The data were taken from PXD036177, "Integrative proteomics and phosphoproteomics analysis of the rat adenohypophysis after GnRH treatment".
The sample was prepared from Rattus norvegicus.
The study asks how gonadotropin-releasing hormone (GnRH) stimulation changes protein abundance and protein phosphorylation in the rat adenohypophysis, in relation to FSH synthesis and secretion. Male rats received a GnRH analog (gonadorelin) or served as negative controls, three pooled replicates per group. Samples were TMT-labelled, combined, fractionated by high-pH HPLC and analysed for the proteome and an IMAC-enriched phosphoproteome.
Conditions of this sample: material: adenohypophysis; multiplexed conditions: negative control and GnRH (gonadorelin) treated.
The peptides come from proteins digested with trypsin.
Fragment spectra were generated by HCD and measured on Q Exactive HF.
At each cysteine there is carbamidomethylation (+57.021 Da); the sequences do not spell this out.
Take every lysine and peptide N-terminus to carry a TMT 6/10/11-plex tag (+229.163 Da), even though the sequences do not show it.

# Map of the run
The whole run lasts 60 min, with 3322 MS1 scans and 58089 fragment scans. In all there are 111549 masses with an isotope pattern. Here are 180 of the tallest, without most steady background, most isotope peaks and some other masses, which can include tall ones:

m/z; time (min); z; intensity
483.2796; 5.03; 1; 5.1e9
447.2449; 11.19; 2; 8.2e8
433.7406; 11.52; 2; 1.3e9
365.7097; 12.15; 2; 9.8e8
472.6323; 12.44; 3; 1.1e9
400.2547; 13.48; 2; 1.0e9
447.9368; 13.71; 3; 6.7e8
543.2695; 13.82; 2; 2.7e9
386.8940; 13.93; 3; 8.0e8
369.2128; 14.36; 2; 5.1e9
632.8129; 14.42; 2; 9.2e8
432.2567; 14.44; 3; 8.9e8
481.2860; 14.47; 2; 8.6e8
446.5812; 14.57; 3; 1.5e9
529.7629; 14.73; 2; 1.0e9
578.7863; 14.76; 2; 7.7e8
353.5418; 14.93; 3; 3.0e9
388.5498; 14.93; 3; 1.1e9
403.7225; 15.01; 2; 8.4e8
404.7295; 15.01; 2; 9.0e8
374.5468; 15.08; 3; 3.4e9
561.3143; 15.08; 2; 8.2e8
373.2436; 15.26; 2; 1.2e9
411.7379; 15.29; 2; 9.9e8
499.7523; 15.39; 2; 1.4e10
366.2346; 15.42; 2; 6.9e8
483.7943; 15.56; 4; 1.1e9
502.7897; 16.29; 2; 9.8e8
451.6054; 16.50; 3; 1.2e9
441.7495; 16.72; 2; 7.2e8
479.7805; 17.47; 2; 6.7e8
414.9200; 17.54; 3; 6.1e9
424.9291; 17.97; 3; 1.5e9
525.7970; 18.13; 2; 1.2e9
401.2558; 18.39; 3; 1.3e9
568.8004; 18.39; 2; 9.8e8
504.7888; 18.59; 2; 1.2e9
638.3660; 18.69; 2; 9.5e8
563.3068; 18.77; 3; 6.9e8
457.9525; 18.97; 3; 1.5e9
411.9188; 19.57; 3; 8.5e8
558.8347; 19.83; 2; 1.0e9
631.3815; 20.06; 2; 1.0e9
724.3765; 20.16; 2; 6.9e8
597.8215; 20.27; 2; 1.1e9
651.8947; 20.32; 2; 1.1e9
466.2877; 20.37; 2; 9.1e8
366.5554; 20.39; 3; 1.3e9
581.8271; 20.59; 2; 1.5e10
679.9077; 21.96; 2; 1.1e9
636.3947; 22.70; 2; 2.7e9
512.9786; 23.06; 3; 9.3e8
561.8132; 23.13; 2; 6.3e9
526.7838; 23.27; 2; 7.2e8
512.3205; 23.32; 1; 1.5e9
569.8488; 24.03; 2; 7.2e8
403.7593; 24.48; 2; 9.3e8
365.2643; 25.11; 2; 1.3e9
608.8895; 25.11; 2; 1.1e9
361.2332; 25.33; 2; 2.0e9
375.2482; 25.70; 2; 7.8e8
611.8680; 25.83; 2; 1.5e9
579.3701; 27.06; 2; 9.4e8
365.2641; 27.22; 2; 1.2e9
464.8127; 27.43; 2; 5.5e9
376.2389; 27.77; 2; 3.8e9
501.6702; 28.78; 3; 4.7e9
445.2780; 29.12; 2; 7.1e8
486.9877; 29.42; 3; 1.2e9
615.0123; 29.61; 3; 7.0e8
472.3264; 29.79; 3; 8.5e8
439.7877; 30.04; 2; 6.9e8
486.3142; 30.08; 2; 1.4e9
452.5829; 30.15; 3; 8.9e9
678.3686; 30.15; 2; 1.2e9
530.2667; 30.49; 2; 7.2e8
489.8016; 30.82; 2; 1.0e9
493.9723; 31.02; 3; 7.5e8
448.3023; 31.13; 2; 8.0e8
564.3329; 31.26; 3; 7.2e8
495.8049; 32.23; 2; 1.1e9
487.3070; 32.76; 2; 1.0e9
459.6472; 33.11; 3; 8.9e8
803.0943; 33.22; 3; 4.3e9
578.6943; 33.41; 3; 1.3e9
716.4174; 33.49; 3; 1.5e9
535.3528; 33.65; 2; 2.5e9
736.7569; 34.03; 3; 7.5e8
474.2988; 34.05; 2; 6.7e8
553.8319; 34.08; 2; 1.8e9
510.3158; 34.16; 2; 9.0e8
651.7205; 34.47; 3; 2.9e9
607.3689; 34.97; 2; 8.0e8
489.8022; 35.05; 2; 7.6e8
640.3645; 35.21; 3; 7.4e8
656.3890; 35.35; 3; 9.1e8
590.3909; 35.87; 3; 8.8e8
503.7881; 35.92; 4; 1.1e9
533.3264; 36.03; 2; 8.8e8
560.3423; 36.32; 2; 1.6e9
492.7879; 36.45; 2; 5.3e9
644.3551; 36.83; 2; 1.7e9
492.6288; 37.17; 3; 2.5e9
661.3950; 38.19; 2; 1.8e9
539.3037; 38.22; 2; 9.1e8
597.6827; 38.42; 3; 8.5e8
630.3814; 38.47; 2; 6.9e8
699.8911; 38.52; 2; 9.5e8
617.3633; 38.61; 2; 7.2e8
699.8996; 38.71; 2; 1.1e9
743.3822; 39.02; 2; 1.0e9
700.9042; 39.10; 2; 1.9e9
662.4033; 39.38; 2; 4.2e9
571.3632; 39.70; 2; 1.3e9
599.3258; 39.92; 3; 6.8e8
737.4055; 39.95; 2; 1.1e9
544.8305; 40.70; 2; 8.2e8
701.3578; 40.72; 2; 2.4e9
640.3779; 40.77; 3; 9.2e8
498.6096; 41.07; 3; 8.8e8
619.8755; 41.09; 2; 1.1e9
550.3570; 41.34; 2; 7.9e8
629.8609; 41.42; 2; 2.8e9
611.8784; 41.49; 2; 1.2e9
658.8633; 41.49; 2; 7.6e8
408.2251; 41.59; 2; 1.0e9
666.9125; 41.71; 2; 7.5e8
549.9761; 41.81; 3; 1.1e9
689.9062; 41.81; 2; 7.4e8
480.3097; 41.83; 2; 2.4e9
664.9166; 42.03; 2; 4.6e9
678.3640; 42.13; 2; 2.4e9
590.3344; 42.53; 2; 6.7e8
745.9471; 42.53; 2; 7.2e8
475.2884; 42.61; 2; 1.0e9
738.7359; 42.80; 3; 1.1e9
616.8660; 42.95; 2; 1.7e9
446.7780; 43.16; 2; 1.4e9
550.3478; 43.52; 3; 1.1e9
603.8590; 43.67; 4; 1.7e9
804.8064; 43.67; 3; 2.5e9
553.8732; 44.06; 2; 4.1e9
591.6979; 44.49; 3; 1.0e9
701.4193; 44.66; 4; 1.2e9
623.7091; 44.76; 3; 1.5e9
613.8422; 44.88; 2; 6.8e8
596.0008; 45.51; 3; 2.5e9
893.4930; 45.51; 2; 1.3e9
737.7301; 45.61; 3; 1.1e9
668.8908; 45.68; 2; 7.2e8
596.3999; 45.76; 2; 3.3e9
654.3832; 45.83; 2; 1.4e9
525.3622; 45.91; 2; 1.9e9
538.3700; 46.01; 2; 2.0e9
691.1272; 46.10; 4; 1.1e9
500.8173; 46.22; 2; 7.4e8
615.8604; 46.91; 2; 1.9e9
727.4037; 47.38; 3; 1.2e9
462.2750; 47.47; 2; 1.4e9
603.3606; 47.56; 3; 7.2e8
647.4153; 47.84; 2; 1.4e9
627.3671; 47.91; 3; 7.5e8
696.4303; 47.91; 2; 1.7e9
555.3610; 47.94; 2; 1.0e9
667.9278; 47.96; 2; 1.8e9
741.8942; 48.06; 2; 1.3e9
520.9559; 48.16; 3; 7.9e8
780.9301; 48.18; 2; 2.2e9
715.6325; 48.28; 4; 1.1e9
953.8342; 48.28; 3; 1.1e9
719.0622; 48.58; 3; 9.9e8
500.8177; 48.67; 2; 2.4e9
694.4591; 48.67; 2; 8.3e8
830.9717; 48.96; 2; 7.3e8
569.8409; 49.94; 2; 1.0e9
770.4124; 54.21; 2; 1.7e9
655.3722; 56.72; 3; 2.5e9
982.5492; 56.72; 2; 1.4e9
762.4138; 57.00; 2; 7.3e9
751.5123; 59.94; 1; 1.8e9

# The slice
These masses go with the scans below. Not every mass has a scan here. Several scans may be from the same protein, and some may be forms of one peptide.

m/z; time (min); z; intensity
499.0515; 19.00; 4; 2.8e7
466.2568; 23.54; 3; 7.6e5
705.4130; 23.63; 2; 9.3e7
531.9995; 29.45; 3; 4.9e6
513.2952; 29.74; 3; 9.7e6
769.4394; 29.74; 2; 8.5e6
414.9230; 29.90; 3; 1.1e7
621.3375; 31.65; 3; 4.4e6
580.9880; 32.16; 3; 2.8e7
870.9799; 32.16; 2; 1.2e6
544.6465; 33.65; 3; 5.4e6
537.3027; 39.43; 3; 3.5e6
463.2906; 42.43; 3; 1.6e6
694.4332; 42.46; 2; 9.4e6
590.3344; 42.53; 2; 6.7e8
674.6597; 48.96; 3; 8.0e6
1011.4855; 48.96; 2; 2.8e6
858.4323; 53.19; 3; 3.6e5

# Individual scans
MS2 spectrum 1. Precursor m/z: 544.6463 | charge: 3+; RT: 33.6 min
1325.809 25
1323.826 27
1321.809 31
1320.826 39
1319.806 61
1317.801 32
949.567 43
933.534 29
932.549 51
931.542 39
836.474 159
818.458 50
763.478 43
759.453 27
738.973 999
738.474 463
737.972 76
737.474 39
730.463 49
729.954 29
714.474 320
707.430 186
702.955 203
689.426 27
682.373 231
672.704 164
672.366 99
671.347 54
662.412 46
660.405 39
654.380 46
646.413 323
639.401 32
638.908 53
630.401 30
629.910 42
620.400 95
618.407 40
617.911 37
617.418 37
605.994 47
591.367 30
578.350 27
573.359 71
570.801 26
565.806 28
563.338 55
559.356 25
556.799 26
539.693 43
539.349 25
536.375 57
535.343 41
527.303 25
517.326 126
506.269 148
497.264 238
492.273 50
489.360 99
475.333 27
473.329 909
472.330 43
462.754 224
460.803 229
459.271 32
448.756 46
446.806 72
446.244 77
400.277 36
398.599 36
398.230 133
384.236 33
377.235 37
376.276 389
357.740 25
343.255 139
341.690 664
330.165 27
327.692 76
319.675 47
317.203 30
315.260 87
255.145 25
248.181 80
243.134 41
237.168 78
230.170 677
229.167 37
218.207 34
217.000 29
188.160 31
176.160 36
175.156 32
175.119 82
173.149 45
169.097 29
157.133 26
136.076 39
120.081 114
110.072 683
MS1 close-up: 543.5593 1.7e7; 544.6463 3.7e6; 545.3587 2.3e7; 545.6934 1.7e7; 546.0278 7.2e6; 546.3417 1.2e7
Fragment ions: imm. H (110.072); imm. F (120.081); whole tag (230.170); y2²⁺ (237.168); internal-LE (243.134); internal-LES (330.165); b4²⁺ (341.690); y1 (376.276); b5²⁺ (398.230); b2 (446.244); b6²⁺ (462.754); y2 (473.329); b7-H2O²⁺ (497.264); b7²⁺ (506.269); b3-H2O (527.303); b8-H2O²⁺ (570.801); y3 (620.400); a4 (654.380); b4 (682.373); y4 (707.430); y5-H2O (818.458); y5 (836.474); y6-H2O (931.542); y6-H2O+i (932.549)
Assignment: ESVHLESFPK as its M+1 isotope (confidence 0.98)
From: Paired amphipathic helix protein Sin3a (Sin3a, D3ZBP2)

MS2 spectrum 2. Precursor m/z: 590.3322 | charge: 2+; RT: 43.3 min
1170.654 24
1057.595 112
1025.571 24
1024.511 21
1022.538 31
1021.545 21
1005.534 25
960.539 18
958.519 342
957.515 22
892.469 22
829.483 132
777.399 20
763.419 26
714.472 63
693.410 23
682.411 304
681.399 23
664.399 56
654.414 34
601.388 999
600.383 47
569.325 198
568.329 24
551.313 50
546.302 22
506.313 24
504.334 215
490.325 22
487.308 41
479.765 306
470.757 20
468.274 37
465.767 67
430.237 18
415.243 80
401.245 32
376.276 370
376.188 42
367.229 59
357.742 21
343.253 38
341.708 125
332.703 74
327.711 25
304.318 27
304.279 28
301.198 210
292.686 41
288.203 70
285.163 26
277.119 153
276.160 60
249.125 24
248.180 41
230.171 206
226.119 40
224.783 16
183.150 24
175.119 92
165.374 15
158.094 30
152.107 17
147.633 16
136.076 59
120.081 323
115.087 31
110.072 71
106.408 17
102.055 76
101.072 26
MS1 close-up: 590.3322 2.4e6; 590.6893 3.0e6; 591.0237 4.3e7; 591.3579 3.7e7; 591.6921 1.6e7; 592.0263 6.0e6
Fragment ions: imm. Q (101.072); imm. E (102.055); imm. Y (136.076); y1-NH3 (158.094); y1 (175.119); whole tag (230.171); y2 (288.203); b1 (343.253); b2 (506.313); b4 (763.419); b5 (892.469); b6 (1005.534)
Assignment: IYQEEIR (confidence 0.80); alternatively LYQEEIR (confidence 0.10)
From: Kinesin-like protein (Kif3b, A0ABK0LAF7)

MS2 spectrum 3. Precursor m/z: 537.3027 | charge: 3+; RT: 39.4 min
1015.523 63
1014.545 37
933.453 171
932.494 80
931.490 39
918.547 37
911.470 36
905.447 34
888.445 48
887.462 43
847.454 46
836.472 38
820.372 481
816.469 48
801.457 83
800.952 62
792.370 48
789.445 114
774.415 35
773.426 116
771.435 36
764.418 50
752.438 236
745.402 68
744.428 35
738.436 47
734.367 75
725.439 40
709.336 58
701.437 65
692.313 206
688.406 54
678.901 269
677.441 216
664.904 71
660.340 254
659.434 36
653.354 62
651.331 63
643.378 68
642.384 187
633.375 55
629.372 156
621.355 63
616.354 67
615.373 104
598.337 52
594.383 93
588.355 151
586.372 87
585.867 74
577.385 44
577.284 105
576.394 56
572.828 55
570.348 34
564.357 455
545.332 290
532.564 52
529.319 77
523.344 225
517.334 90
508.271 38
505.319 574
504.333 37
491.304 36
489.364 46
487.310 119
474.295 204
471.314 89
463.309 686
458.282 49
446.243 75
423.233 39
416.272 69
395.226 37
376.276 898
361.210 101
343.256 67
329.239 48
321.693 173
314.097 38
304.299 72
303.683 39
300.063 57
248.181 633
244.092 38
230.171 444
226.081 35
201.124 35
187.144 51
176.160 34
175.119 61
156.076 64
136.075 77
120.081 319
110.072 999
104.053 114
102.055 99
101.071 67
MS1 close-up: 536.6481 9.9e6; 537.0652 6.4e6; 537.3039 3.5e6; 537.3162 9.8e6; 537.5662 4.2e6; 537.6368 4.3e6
Fragment ions: imm. Q (101.071); imm. M (104.053); whole tag (230.171); y1 (376.276); b2 (446.243); y2 (463.309); y3 (564.357); b3 (577.284); y4-H2O (659.434); y4 (677.441); b4 (692.313); b5 (820.372); b6 (933.453)
Assignment: TDMDQIITSK (confidence 0.99)
From: Protein Niban 2 (Niban2, B4F7E8)

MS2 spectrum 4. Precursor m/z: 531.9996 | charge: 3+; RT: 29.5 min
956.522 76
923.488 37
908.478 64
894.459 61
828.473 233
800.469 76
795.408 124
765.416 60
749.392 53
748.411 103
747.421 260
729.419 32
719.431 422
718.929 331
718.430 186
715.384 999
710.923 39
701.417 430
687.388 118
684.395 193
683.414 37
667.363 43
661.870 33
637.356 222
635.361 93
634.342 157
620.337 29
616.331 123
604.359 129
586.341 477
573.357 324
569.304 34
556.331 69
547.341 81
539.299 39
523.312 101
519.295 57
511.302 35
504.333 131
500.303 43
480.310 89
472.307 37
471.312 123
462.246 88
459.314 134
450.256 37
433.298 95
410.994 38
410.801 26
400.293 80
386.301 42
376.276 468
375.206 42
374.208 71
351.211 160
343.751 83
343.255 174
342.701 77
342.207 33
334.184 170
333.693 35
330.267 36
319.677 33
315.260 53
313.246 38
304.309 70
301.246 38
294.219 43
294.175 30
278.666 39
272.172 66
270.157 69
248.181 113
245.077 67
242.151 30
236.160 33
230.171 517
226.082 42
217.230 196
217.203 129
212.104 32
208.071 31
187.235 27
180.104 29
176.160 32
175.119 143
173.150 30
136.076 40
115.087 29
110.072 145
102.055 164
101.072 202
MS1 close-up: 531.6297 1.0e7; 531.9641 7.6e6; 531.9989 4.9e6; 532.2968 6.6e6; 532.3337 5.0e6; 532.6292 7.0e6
Fragment ions: whole tag (230.171); b1²⁺ (294.219); b2²⁺ (343.751); y1 (376.276); b3²⁺ (400.293); b4-H2O²⁺ (471.312); b4²⁺ (480.310); y3 (504.333); y5 (795.408); y6 (908.478)
Assignment: KVICMGAK (confidence 0.90)
From: gamma-glutamylcyclotransferase (Ggct, D3ZPV8)

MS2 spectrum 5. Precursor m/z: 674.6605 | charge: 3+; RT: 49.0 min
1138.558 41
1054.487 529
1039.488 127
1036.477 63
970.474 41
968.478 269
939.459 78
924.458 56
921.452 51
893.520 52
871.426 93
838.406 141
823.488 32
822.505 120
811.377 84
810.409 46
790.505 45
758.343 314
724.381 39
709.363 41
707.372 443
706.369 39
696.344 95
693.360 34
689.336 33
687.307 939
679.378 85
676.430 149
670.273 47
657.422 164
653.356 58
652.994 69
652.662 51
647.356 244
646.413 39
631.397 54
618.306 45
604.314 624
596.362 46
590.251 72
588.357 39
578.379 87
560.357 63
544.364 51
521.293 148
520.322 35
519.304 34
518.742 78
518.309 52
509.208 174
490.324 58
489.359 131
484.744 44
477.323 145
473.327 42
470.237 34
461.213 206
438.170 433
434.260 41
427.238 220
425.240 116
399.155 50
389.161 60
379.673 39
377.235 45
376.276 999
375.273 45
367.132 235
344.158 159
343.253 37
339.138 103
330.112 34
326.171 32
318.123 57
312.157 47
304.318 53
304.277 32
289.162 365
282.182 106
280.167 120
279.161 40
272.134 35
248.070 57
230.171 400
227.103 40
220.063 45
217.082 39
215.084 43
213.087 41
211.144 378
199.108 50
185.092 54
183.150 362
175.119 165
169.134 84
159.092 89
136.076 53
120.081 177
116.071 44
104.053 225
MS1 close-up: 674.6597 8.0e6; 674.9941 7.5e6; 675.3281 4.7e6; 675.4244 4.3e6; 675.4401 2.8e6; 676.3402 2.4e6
Fragment ions: imm. M (104.053); imm. F (120.081); imm. W (159.092); y1 (175.119); whole tag (230.171); y2-NH3 (272.134); internal-PLA (282.182); y2 (289.162); internal-DPL (326.171); y6²⁺ (344.158); b1 (377.235); y7²⁺ (379.673); b2 (434.260); y4 (461.213); y9²⁺ (484.744); b3 (521.293); y5 (590.251); y6-NH3 (670.273); a4 (679.378); y6 (687.307); b4 (707.372); y7 (758.343); b5 (838.406); y8 (871.426); b6-H2O (921.452); b6 (939.459); y9 (968.478); b7-H2O (1036.477); b7 (1054.487)
Assignment: FGSWMTDPLAPEGDNR (confidence 0.99)
From: Noelin (Olfm1, Q62609)

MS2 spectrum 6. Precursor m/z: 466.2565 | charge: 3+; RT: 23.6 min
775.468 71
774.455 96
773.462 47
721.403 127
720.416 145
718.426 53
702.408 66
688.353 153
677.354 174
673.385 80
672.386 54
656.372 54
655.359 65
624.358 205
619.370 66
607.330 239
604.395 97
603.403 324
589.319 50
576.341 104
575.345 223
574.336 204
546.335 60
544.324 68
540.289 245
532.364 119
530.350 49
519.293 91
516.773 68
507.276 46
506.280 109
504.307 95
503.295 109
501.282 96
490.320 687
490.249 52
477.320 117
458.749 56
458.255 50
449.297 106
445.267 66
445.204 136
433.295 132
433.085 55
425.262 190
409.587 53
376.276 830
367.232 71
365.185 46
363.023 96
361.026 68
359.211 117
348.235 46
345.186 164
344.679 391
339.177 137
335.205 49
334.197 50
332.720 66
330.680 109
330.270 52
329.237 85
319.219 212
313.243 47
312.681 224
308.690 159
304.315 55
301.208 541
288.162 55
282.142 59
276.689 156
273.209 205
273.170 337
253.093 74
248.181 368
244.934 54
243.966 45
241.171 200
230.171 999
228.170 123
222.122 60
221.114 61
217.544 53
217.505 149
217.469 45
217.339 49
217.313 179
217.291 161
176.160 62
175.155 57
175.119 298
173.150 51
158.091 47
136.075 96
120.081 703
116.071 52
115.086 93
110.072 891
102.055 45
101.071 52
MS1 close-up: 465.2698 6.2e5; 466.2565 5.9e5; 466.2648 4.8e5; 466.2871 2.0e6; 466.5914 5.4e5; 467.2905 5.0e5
Fragment ions: imm. E (102.055); imm. H (110.072); imm. F (120.081); y1-NH3 (158.091); y1 (175.119); whole tag (230.171); y5²⁺ (339.177); b1 (359.211); y3 (425.262); b2 (506.280); y4 (540.289); b3-H2O (589.319); b3 (607.330); y5 (677.354); b4-H2O (702.408); b4 (720.416)
Assignment: EFTLHDHLR (confidence 0.99)
From: Galactoside alpha-(1,2)-fucosyltransferase 1 (Fut1, Q10980)

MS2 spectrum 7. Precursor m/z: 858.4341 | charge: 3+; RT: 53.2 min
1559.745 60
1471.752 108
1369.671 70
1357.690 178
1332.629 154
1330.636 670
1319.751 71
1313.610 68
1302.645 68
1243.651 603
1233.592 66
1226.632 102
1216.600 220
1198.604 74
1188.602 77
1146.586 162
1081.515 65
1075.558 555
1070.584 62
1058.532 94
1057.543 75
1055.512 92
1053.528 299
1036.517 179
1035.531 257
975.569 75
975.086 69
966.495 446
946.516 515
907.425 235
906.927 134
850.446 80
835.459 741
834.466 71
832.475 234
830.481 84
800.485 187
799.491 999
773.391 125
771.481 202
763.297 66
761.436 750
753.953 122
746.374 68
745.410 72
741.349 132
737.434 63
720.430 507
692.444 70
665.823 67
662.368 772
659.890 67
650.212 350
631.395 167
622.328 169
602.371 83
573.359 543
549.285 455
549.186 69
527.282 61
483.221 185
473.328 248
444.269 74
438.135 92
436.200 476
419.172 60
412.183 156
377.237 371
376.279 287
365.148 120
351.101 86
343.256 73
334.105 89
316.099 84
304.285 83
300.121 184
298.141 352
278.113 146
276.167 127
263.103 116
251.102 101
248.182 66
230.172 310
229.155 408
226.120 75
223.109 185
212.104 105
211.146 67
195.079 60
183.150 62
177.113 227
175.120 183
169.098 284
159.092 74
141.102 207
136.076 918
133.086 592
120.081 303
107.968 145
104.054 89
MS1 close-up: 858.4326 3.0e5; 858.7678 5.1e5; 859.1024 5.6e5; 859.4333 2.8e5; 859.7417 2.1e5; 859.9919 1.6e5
Fragment ions: -
Assignment: unknown

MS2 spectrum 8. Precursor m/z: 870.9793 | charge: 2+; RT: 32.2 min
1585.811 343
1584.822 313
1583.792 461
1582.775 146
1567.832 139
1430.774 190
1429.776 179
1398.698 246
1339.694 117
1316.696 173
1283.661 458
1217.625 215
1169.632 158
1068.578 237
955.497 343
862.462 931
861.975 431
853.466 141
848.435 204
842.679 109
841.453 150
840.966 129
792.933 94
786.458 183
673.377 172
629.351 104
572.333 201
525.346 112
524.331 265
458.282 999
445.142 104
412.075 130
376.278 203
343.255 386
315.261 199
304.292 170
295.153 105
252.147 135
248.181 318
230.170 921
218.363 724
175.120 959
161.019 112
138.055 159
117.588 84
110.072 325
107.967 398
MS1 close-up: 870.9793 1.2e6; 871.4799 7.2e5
Fragment ions: imm. H (110.072); y1 (175.120); whole tag (230.170); y2-NH3 (295.153); a1 (315.261); b1 (343.255); b2 (458.282); y4 (524.331); b4 (673.377); b5 (786.458); y7 (841.453); p-H2O²⁺ (861.975); p-NH3²⁺ (862.462); y9 (955.497); y10 (1068.578); y11 (1169.632); b10 (1217.625); y12 (1283.661); b11 (1316.696); y13 (1398.698); b12 (1429.776); b12+i (1430.774)
Assignment: LDNTLGGTSEVIHR (confidence 0.99)
From: Paired amphipathic helix protein Sin3a (Sin3a, D3ZBP2)

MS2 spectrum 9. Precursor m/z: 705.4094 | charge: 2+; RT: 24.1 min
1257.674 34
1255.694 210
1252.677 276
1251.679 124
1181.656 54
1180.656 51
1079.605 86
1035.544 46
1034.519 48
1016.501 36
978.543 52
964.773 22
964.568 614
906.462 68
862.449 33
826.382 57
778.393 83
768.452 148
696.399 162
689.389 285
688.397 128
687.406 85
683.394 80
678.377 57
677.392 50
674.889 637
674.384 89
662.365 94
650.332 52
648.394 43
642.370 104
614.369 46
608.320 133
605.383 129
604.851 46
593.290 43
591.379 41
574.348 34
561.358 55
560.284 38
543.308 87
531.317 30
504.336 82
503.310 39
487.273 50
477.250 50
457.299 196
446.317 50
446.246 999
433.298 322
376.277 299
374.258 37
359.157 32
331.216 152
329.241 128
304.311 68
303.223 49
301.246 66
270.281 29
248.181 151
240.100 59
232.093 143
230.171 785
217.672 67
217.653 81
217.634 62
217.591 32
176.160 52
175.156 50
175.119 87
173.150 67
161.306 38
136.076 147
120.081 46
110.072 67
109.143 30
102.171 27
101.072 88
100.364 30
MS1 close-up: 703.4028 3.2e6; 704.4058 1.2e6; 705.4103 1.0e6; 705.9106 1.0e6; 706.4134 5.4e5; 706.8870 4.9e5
Fragment ions: imm. Q (101.072); imm. Y (136.076); whole tag (230.171); a1 (303.223); b1 (331.216); y1 (376.277); b2 (446.246); y2 (504.336); b3 (543.308); y3 (605.383); a4 (614.369); b4 (642.370); p-H2O²⁺ (696.399); y4 (768.452); b6 (906.462); y6 (964.568); b7 (1034.519); y7 (1079.605)
Assignment: TDPVYTQK (confidence 0.99)
From: Cyclin T2 (Ccnt2, D3ZGL6)

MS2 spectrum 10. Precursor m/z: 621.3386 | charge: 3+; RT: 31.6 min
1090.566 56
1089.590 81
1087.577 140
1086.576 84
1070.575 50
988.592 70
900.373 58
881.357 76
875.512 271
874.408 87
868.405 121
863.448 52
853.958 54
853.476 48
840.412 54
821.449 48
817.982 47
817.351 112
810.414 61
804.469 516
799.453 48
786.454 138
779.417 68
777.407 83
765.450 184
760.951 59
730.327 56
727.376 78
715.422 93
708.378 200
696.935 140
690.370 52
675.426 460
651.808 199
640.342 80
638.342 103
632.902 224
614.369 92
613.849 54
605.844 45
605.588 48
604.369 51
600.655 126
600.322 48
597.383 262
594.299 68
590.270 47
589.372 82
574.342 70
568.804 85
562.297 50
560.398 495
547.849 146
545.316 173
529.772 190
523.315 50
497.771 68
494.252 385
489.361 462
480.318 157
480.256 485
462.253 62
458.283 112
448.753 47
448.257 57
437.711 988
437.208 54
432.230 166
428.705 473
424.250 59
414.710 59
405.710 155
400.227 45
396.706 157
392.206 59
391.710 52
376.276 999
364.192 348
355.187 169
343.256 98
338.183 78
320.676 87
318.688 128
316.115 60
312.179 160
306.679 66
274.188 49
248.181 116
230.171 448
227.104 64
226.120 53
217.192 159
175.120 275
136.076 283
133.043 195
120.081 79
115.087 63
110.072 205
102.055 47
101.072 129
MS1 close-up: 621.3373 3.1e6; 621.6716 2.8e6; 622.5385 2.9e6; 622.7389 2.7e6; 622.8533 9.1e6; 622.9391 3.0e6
Fragment ions: imm. E (102.055); imm. H (110.072); imm. C(cam) (133.043); whole tag (230.171); internal-AED (316.115); b3²⁺ (320.676); b1 (343.256); b4-H2O²⁺ (355.187); b4²⁺ (364.192); y1 (376.276); b5-H2O²⁺ (428.705); b5²⁺ (437.711); b2 (480.318); y2 (489.361); b6²⁺ (494.252); b7²⁺ (529.772); y3 (560.398); b8²⁺ (594.299); b3 (640.342); b9²⁺ (651.808); y4 (675.426); b4 (727.376); y5-H2O (786.454); y5 (804.469); b5-CH4SO (810.414); b5 (874.408); y6 (875.512); y7 (988.592)
Assignment: LHCSM(+15.99)LAEDAIK (confidence 0.99)
From: Iron-sulfur cluster assembly enzyme ISCU (Iscu, F6T7V8)
Probably mixed in: DLSYCLSGM(+15.99)YDHR/3 at m/z 621.29, with y1 (175.120); y2 (312.179); b2 (458.283); b3 (545.316); y4 (590.270); b4 (708.378); b5 (868.405); y7 (881.357)

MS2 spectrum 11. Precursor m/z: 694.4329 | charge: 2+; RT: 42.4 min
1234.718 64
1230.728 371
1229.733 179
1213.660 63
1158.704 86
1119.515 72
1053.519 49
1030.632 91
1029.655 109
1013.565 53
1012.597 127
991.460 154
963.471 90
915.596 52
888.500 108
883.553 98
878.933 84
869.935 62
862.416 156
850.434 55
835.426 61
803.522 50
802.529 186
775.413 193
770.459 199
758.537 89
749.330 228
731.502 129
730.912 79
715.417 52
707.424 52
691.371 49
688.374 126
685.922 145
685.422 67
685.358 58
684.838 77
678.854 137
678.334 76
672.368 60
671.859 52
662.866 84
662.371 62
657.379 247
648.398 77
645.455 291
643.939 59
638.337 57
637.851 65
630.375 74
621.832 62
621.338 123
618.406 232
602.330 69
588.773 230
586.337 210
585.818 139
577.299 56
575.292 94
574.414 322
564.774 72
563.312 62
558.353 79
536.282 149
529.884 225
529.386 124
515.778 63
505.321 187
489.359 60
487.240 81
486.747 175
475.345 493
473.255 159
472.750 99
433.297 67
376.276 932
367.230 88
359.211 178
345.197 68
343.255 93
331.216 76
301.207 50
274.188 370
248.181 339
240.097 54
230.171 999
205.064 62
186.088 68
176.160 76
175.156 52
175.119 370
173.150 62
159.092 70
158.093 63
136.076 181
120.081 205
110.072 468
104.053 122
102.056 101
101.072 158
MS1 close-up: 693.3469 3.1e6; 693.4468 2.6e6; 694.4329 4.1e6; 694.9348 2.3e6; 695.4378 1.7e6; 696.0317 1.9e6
Fragment ions: imm. E (102.056); whole tag (230.171); a1 (331.216); b1 (359.211); y1 (376.276); b2 (473.255); y2 (505.321); a3 (558.353); b3 (586.337); y3 (618.406); b4 (657.379); p-H2O²⁺ (685.422); p-NH3²⁺ (685.922); b5 (770.459); y5 (802.529); b6 (883.553); y6 (915.596); b7 (1012.597); y7 (1029.655)
Assignment: ENLAILEK (confidence 0.99)
From: E2 ubiquitin-conjugating enzyme (Ube2q1, F7FI50)
Probably mixed in: EMSGDLEQGM(+15.99)LAVVK/3 at m/z 694.37, with y2 (475.345); y3 (574.414); y4 (645.455); y5 (758.537); b6 (862.416); b7 (991.460)

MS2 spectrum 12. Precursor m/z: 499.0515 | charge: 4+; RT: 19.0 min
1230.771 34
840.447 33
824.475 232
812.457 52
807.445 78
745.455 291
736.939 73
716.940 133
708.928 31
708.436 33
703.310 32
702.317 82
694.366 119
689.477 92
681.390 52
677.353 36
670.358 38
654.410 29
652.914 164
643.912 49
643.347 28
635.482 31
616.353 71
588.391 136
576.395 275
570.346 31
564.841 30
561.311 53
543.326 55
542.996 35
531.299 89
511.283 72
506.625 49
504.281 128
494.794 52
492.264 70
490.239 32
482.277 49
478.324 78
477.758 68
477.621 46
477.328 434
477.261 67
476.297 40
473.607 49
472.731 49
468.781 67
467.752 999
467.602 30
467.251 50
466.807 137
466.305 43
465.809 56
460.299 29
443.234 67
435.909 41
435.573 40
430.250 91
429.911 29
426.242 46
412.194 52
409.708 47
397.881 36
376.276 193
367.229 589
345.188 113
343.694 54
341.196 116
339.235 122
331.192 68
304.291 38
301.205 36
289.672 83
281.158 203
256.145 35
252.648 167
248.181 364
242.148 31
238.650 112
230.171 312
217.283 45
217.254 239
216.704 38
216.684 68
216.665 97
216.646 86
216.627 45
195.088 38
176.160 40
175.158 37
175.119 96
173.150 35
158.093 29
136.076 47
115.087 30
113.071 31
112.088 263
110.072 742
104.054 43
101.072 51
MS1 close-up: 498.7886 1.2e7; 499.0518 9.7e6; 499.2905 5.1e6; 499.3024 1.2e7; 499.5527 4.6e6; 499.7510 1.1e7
Fragment ions: -
Assignment: no confident match

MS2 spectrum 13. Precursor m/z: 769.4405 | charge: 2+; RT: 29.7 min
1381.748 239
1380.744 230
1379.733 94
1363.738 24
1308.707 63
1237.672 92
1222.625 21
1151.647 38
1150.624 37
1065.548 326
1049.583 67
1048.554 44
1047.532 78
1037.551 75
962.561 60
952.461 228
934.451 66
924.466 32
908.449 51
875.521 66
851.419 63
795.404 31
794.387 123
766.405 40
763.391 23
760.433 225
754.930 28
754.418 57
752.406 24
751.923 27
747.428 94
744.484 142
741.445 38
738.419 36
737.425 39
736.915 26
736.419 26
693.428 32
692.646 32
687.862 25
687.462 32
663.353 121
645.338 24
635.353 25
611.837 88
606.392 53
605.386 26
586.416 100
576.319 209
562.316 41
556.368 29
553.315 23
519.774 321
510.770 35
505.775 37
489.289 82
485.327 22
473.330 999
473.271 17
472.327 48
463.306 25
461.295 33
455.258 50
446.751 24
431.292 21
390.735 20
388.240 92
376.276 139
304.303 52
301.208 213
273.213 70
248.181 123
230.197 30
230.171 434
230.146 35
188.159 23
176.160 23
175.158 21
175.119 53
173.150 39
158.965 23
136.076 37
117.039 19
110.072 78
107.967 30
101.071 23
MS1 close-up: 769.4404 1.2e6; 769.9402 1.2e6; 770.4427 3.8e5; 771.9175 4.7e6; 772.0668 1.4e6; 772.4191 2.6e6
Fragment ions: whole tag (230.171); a1 (273.213); b1 (301.208); y1 (376.276); b2 (388.240); a3 (461.295); y7-NH3²⁺ (473.271); y2 (473.330); b3 (489.289); b4 (576.319); y3 (586.416); b5-H2O (645.338); b5 (663.353); y4 (687.462); y5 (744.484); p-H2O²⁺ (760.433); b6 (794.387); b7 (851.419); y6 (875.521); a8 (924.466); b8-H2O (934.451); b8 (952.461); y7 (962.561); a9 (1037.551); b9-H2O (1047.532); y8 (1049.583); b9 (1065.548); y9 (1150.624); y10 (1237.672)
Assignment: ASTSSMGTLPK (confidence 0.99)
From: Hydroxymethylglutaryl-CoA lyase, mitochondrial (Hmgcl, P97519)

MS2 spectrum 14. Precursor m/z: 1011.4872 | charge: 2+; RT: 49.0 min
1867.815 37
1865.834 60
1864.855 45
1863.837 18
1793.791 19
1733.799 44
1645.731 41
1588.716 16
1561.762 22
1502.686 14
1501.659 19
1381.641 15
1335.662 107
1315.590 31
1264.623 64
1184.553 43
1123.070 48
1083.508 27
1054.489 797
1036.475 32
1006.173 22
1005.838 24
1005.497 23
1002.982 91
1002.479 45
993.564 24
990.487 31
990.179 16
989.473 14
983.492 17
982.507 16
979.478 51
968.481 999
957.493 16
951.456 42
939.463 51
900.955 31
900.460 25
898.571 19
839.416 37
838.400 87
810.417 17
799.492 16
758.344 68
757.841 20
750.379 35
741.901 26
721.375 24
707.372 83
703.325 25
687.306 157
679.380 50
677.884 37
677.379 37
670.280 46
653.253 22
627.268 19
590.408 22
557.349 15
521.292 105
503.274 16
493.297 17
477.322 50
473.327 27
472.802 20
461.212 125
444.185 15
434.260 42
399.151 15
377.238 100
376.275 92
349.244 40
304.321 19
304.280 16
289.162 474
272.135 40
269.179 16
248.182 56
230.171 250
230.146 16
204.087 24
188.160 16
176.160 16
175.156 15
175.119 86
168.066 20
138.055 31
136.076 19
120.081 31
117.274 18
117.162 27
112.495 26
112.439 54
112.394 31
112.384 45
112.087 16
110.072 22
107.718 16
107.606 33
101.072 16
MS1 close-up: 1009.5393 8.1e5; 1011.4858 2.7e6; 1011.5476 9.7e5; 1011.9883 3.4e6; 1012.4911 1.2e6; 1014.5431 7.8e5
The same neutral mass as scan 5, at another charge and at about the same time. Recurring here: that scan's b6, b7, y1, y2, y4, y6, y7 and y9.
Fragment ions: imm. R-NH3 (112.087); imm. F (120.081); y1 (175.119); whole tag (230.171); y2-NH3 (272.135); y2 (289.162); a1 (349.244); b1 (377.238); internal-PEGD (399.151); b2 (434.260); y4-NH3 (444.185); y4 (461.212); a3 (493.297); b3 (521.292); y6-NH3 (670.280); a4 (679.380); y6 (687.306); b4 (707.372); y7 (758.344); b6 (939.463); y9-NH3 (951.456); y9 (968.481); p-H2O²⁺ (1002.479); p-H2O²⁺+i (1002.982); b7-H2O (1036.475); b7 (1054.489); y10 (1083.508); y11 (1184.553); b9 (1264.623); y12 (1315.590); b10 (1335.662); b12 (1561.762); y14 (1588.716); y15 (1645.731); b14 (1733.799)
Assignment: FGSWMTDPLAPEGDNR (confidence 0.99)
From: Noelin (Olfm1, Q62609)

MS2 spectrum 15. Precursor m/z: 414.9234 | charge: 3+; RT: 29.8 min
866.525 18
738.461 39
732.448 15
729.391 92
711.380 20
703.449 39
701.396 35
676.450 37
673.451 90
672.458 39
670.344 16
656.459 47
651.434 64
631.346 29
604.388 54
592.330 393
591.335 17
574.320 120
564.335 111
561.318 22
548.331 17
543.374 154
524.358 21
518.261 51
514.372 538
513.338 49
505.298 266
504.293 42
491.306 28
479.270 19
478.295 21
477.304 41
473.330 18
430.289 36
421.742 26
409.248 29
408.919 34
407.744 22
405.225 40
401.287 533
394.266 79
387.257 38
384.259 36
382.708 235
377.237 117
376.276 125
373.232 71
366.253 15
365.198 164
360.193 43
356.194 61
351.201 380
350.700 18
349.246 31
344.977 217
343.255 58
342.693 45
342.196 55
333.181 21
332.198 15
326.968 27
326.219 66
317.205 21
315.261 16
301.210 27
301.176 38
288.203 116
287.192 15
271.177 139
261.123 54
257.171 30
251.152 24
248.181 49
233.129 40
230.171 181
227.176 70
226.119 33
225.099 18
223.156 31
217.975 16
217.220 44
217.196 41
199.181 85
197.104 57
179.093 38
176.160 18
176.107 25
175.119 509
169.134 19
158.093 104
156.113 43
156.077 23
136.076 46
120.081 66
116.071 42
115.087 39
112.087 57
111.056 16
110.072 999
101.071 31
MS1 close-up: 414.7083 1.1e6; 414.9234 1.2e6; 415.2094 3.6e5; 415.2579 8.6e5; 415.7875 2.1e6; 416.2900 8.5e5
Fragment ions: imm. Q (101.071); imm. H (110.072); imm. R-NH3 (112.087); imm. F (120.081); y1-NH3 (158.093); y1 (175.119); internal-SH-CO (197.104); internal-II-CO (199.181); internal-HI-CO (223.156); internal-SH (225.099); internal-II (227.176); whole tag (230.171); internal-HI (251.152); y2-NH3 (271.177); y2 (288.203); y5²⁺ (326.219); a1 (349.246); b4-H2O²⁺ (356.194); b4²⁺ (365.198); b1 (377.237); y3-NH3 (384.259); y3 (401.287); p-H2O³⁺ (408.919); p-NH3³⁺ (409.248); b5²⁺ (421.742); a2 (477.304); b2 (505.298); y4 (514.372); a3 (564.335); b3-H2O (574.320); b3 (592.330); y5 (651.434); a4 (701.396); b4-H2O (711.380); b4 (729.391); y6 (738.461); y7 (866.525)
Assignment: FQSHIIIR (confidence 0.99)
From: Noelin (Olfm1, Q62609)

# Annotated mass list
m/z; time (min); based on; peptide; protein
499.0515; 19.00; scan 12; unknown; -
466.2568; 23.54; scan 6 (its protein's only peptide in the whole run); EFTLHDHLR; Fut1 (rests on one peptide)
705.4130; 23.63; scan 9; TDPVYTQK; Ccnt2
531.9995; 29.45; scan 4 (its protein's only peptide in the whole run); KVICMGAK; Ggct (rests on one peptide)
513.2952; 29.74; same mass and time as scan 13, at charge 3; ASTSSMGTLPK; Hmgcl
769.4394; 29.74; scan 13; ASTSSMGTLPK; Hmgcl
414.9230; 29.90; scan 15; FQSHIIIR; Olfm1
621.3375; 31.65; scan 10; LHCSM(+15.99)LAEDAIK; Iscu
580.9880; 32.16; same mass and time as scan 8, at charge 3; LDNTLGGTSEVIHR; Sin3a
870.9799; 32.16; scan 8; LDNTLGGTSEVIHR; Sin3a
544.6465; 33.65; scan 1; ESVHLESFPK as its M+1 isotope; Sin3a
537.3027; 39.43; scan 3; TDMDQIITSK; Niban2
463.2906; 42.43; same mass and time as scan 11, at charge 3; ENLAILEK; Ube2q1
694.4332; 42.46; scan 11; ENLAILEK; Ube2q1
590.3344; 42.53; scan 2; IYQEEIR (I or L uncertain); Kif3b
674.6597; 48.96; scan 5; FGSWMTDPLAPEGDNR; Olfm1
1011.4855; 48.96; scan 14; FGSWMTDPLAPEGDNR; Olfm1
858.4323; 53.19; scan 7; unknown; -

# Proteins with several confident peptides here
- Scans 1 and 8: 2 peptides of Paired amphipathic helix protein Sin3a (Sin3a, D3ZBP2). These scans cover residues 527-536 and 654-667 of its 1277 residues.
- Scans 5, 14 and 15: 2 peptides of Noelin (Olfm1, Q62609). These scans cover residues 246-261 and 315-322 of its 485 residues.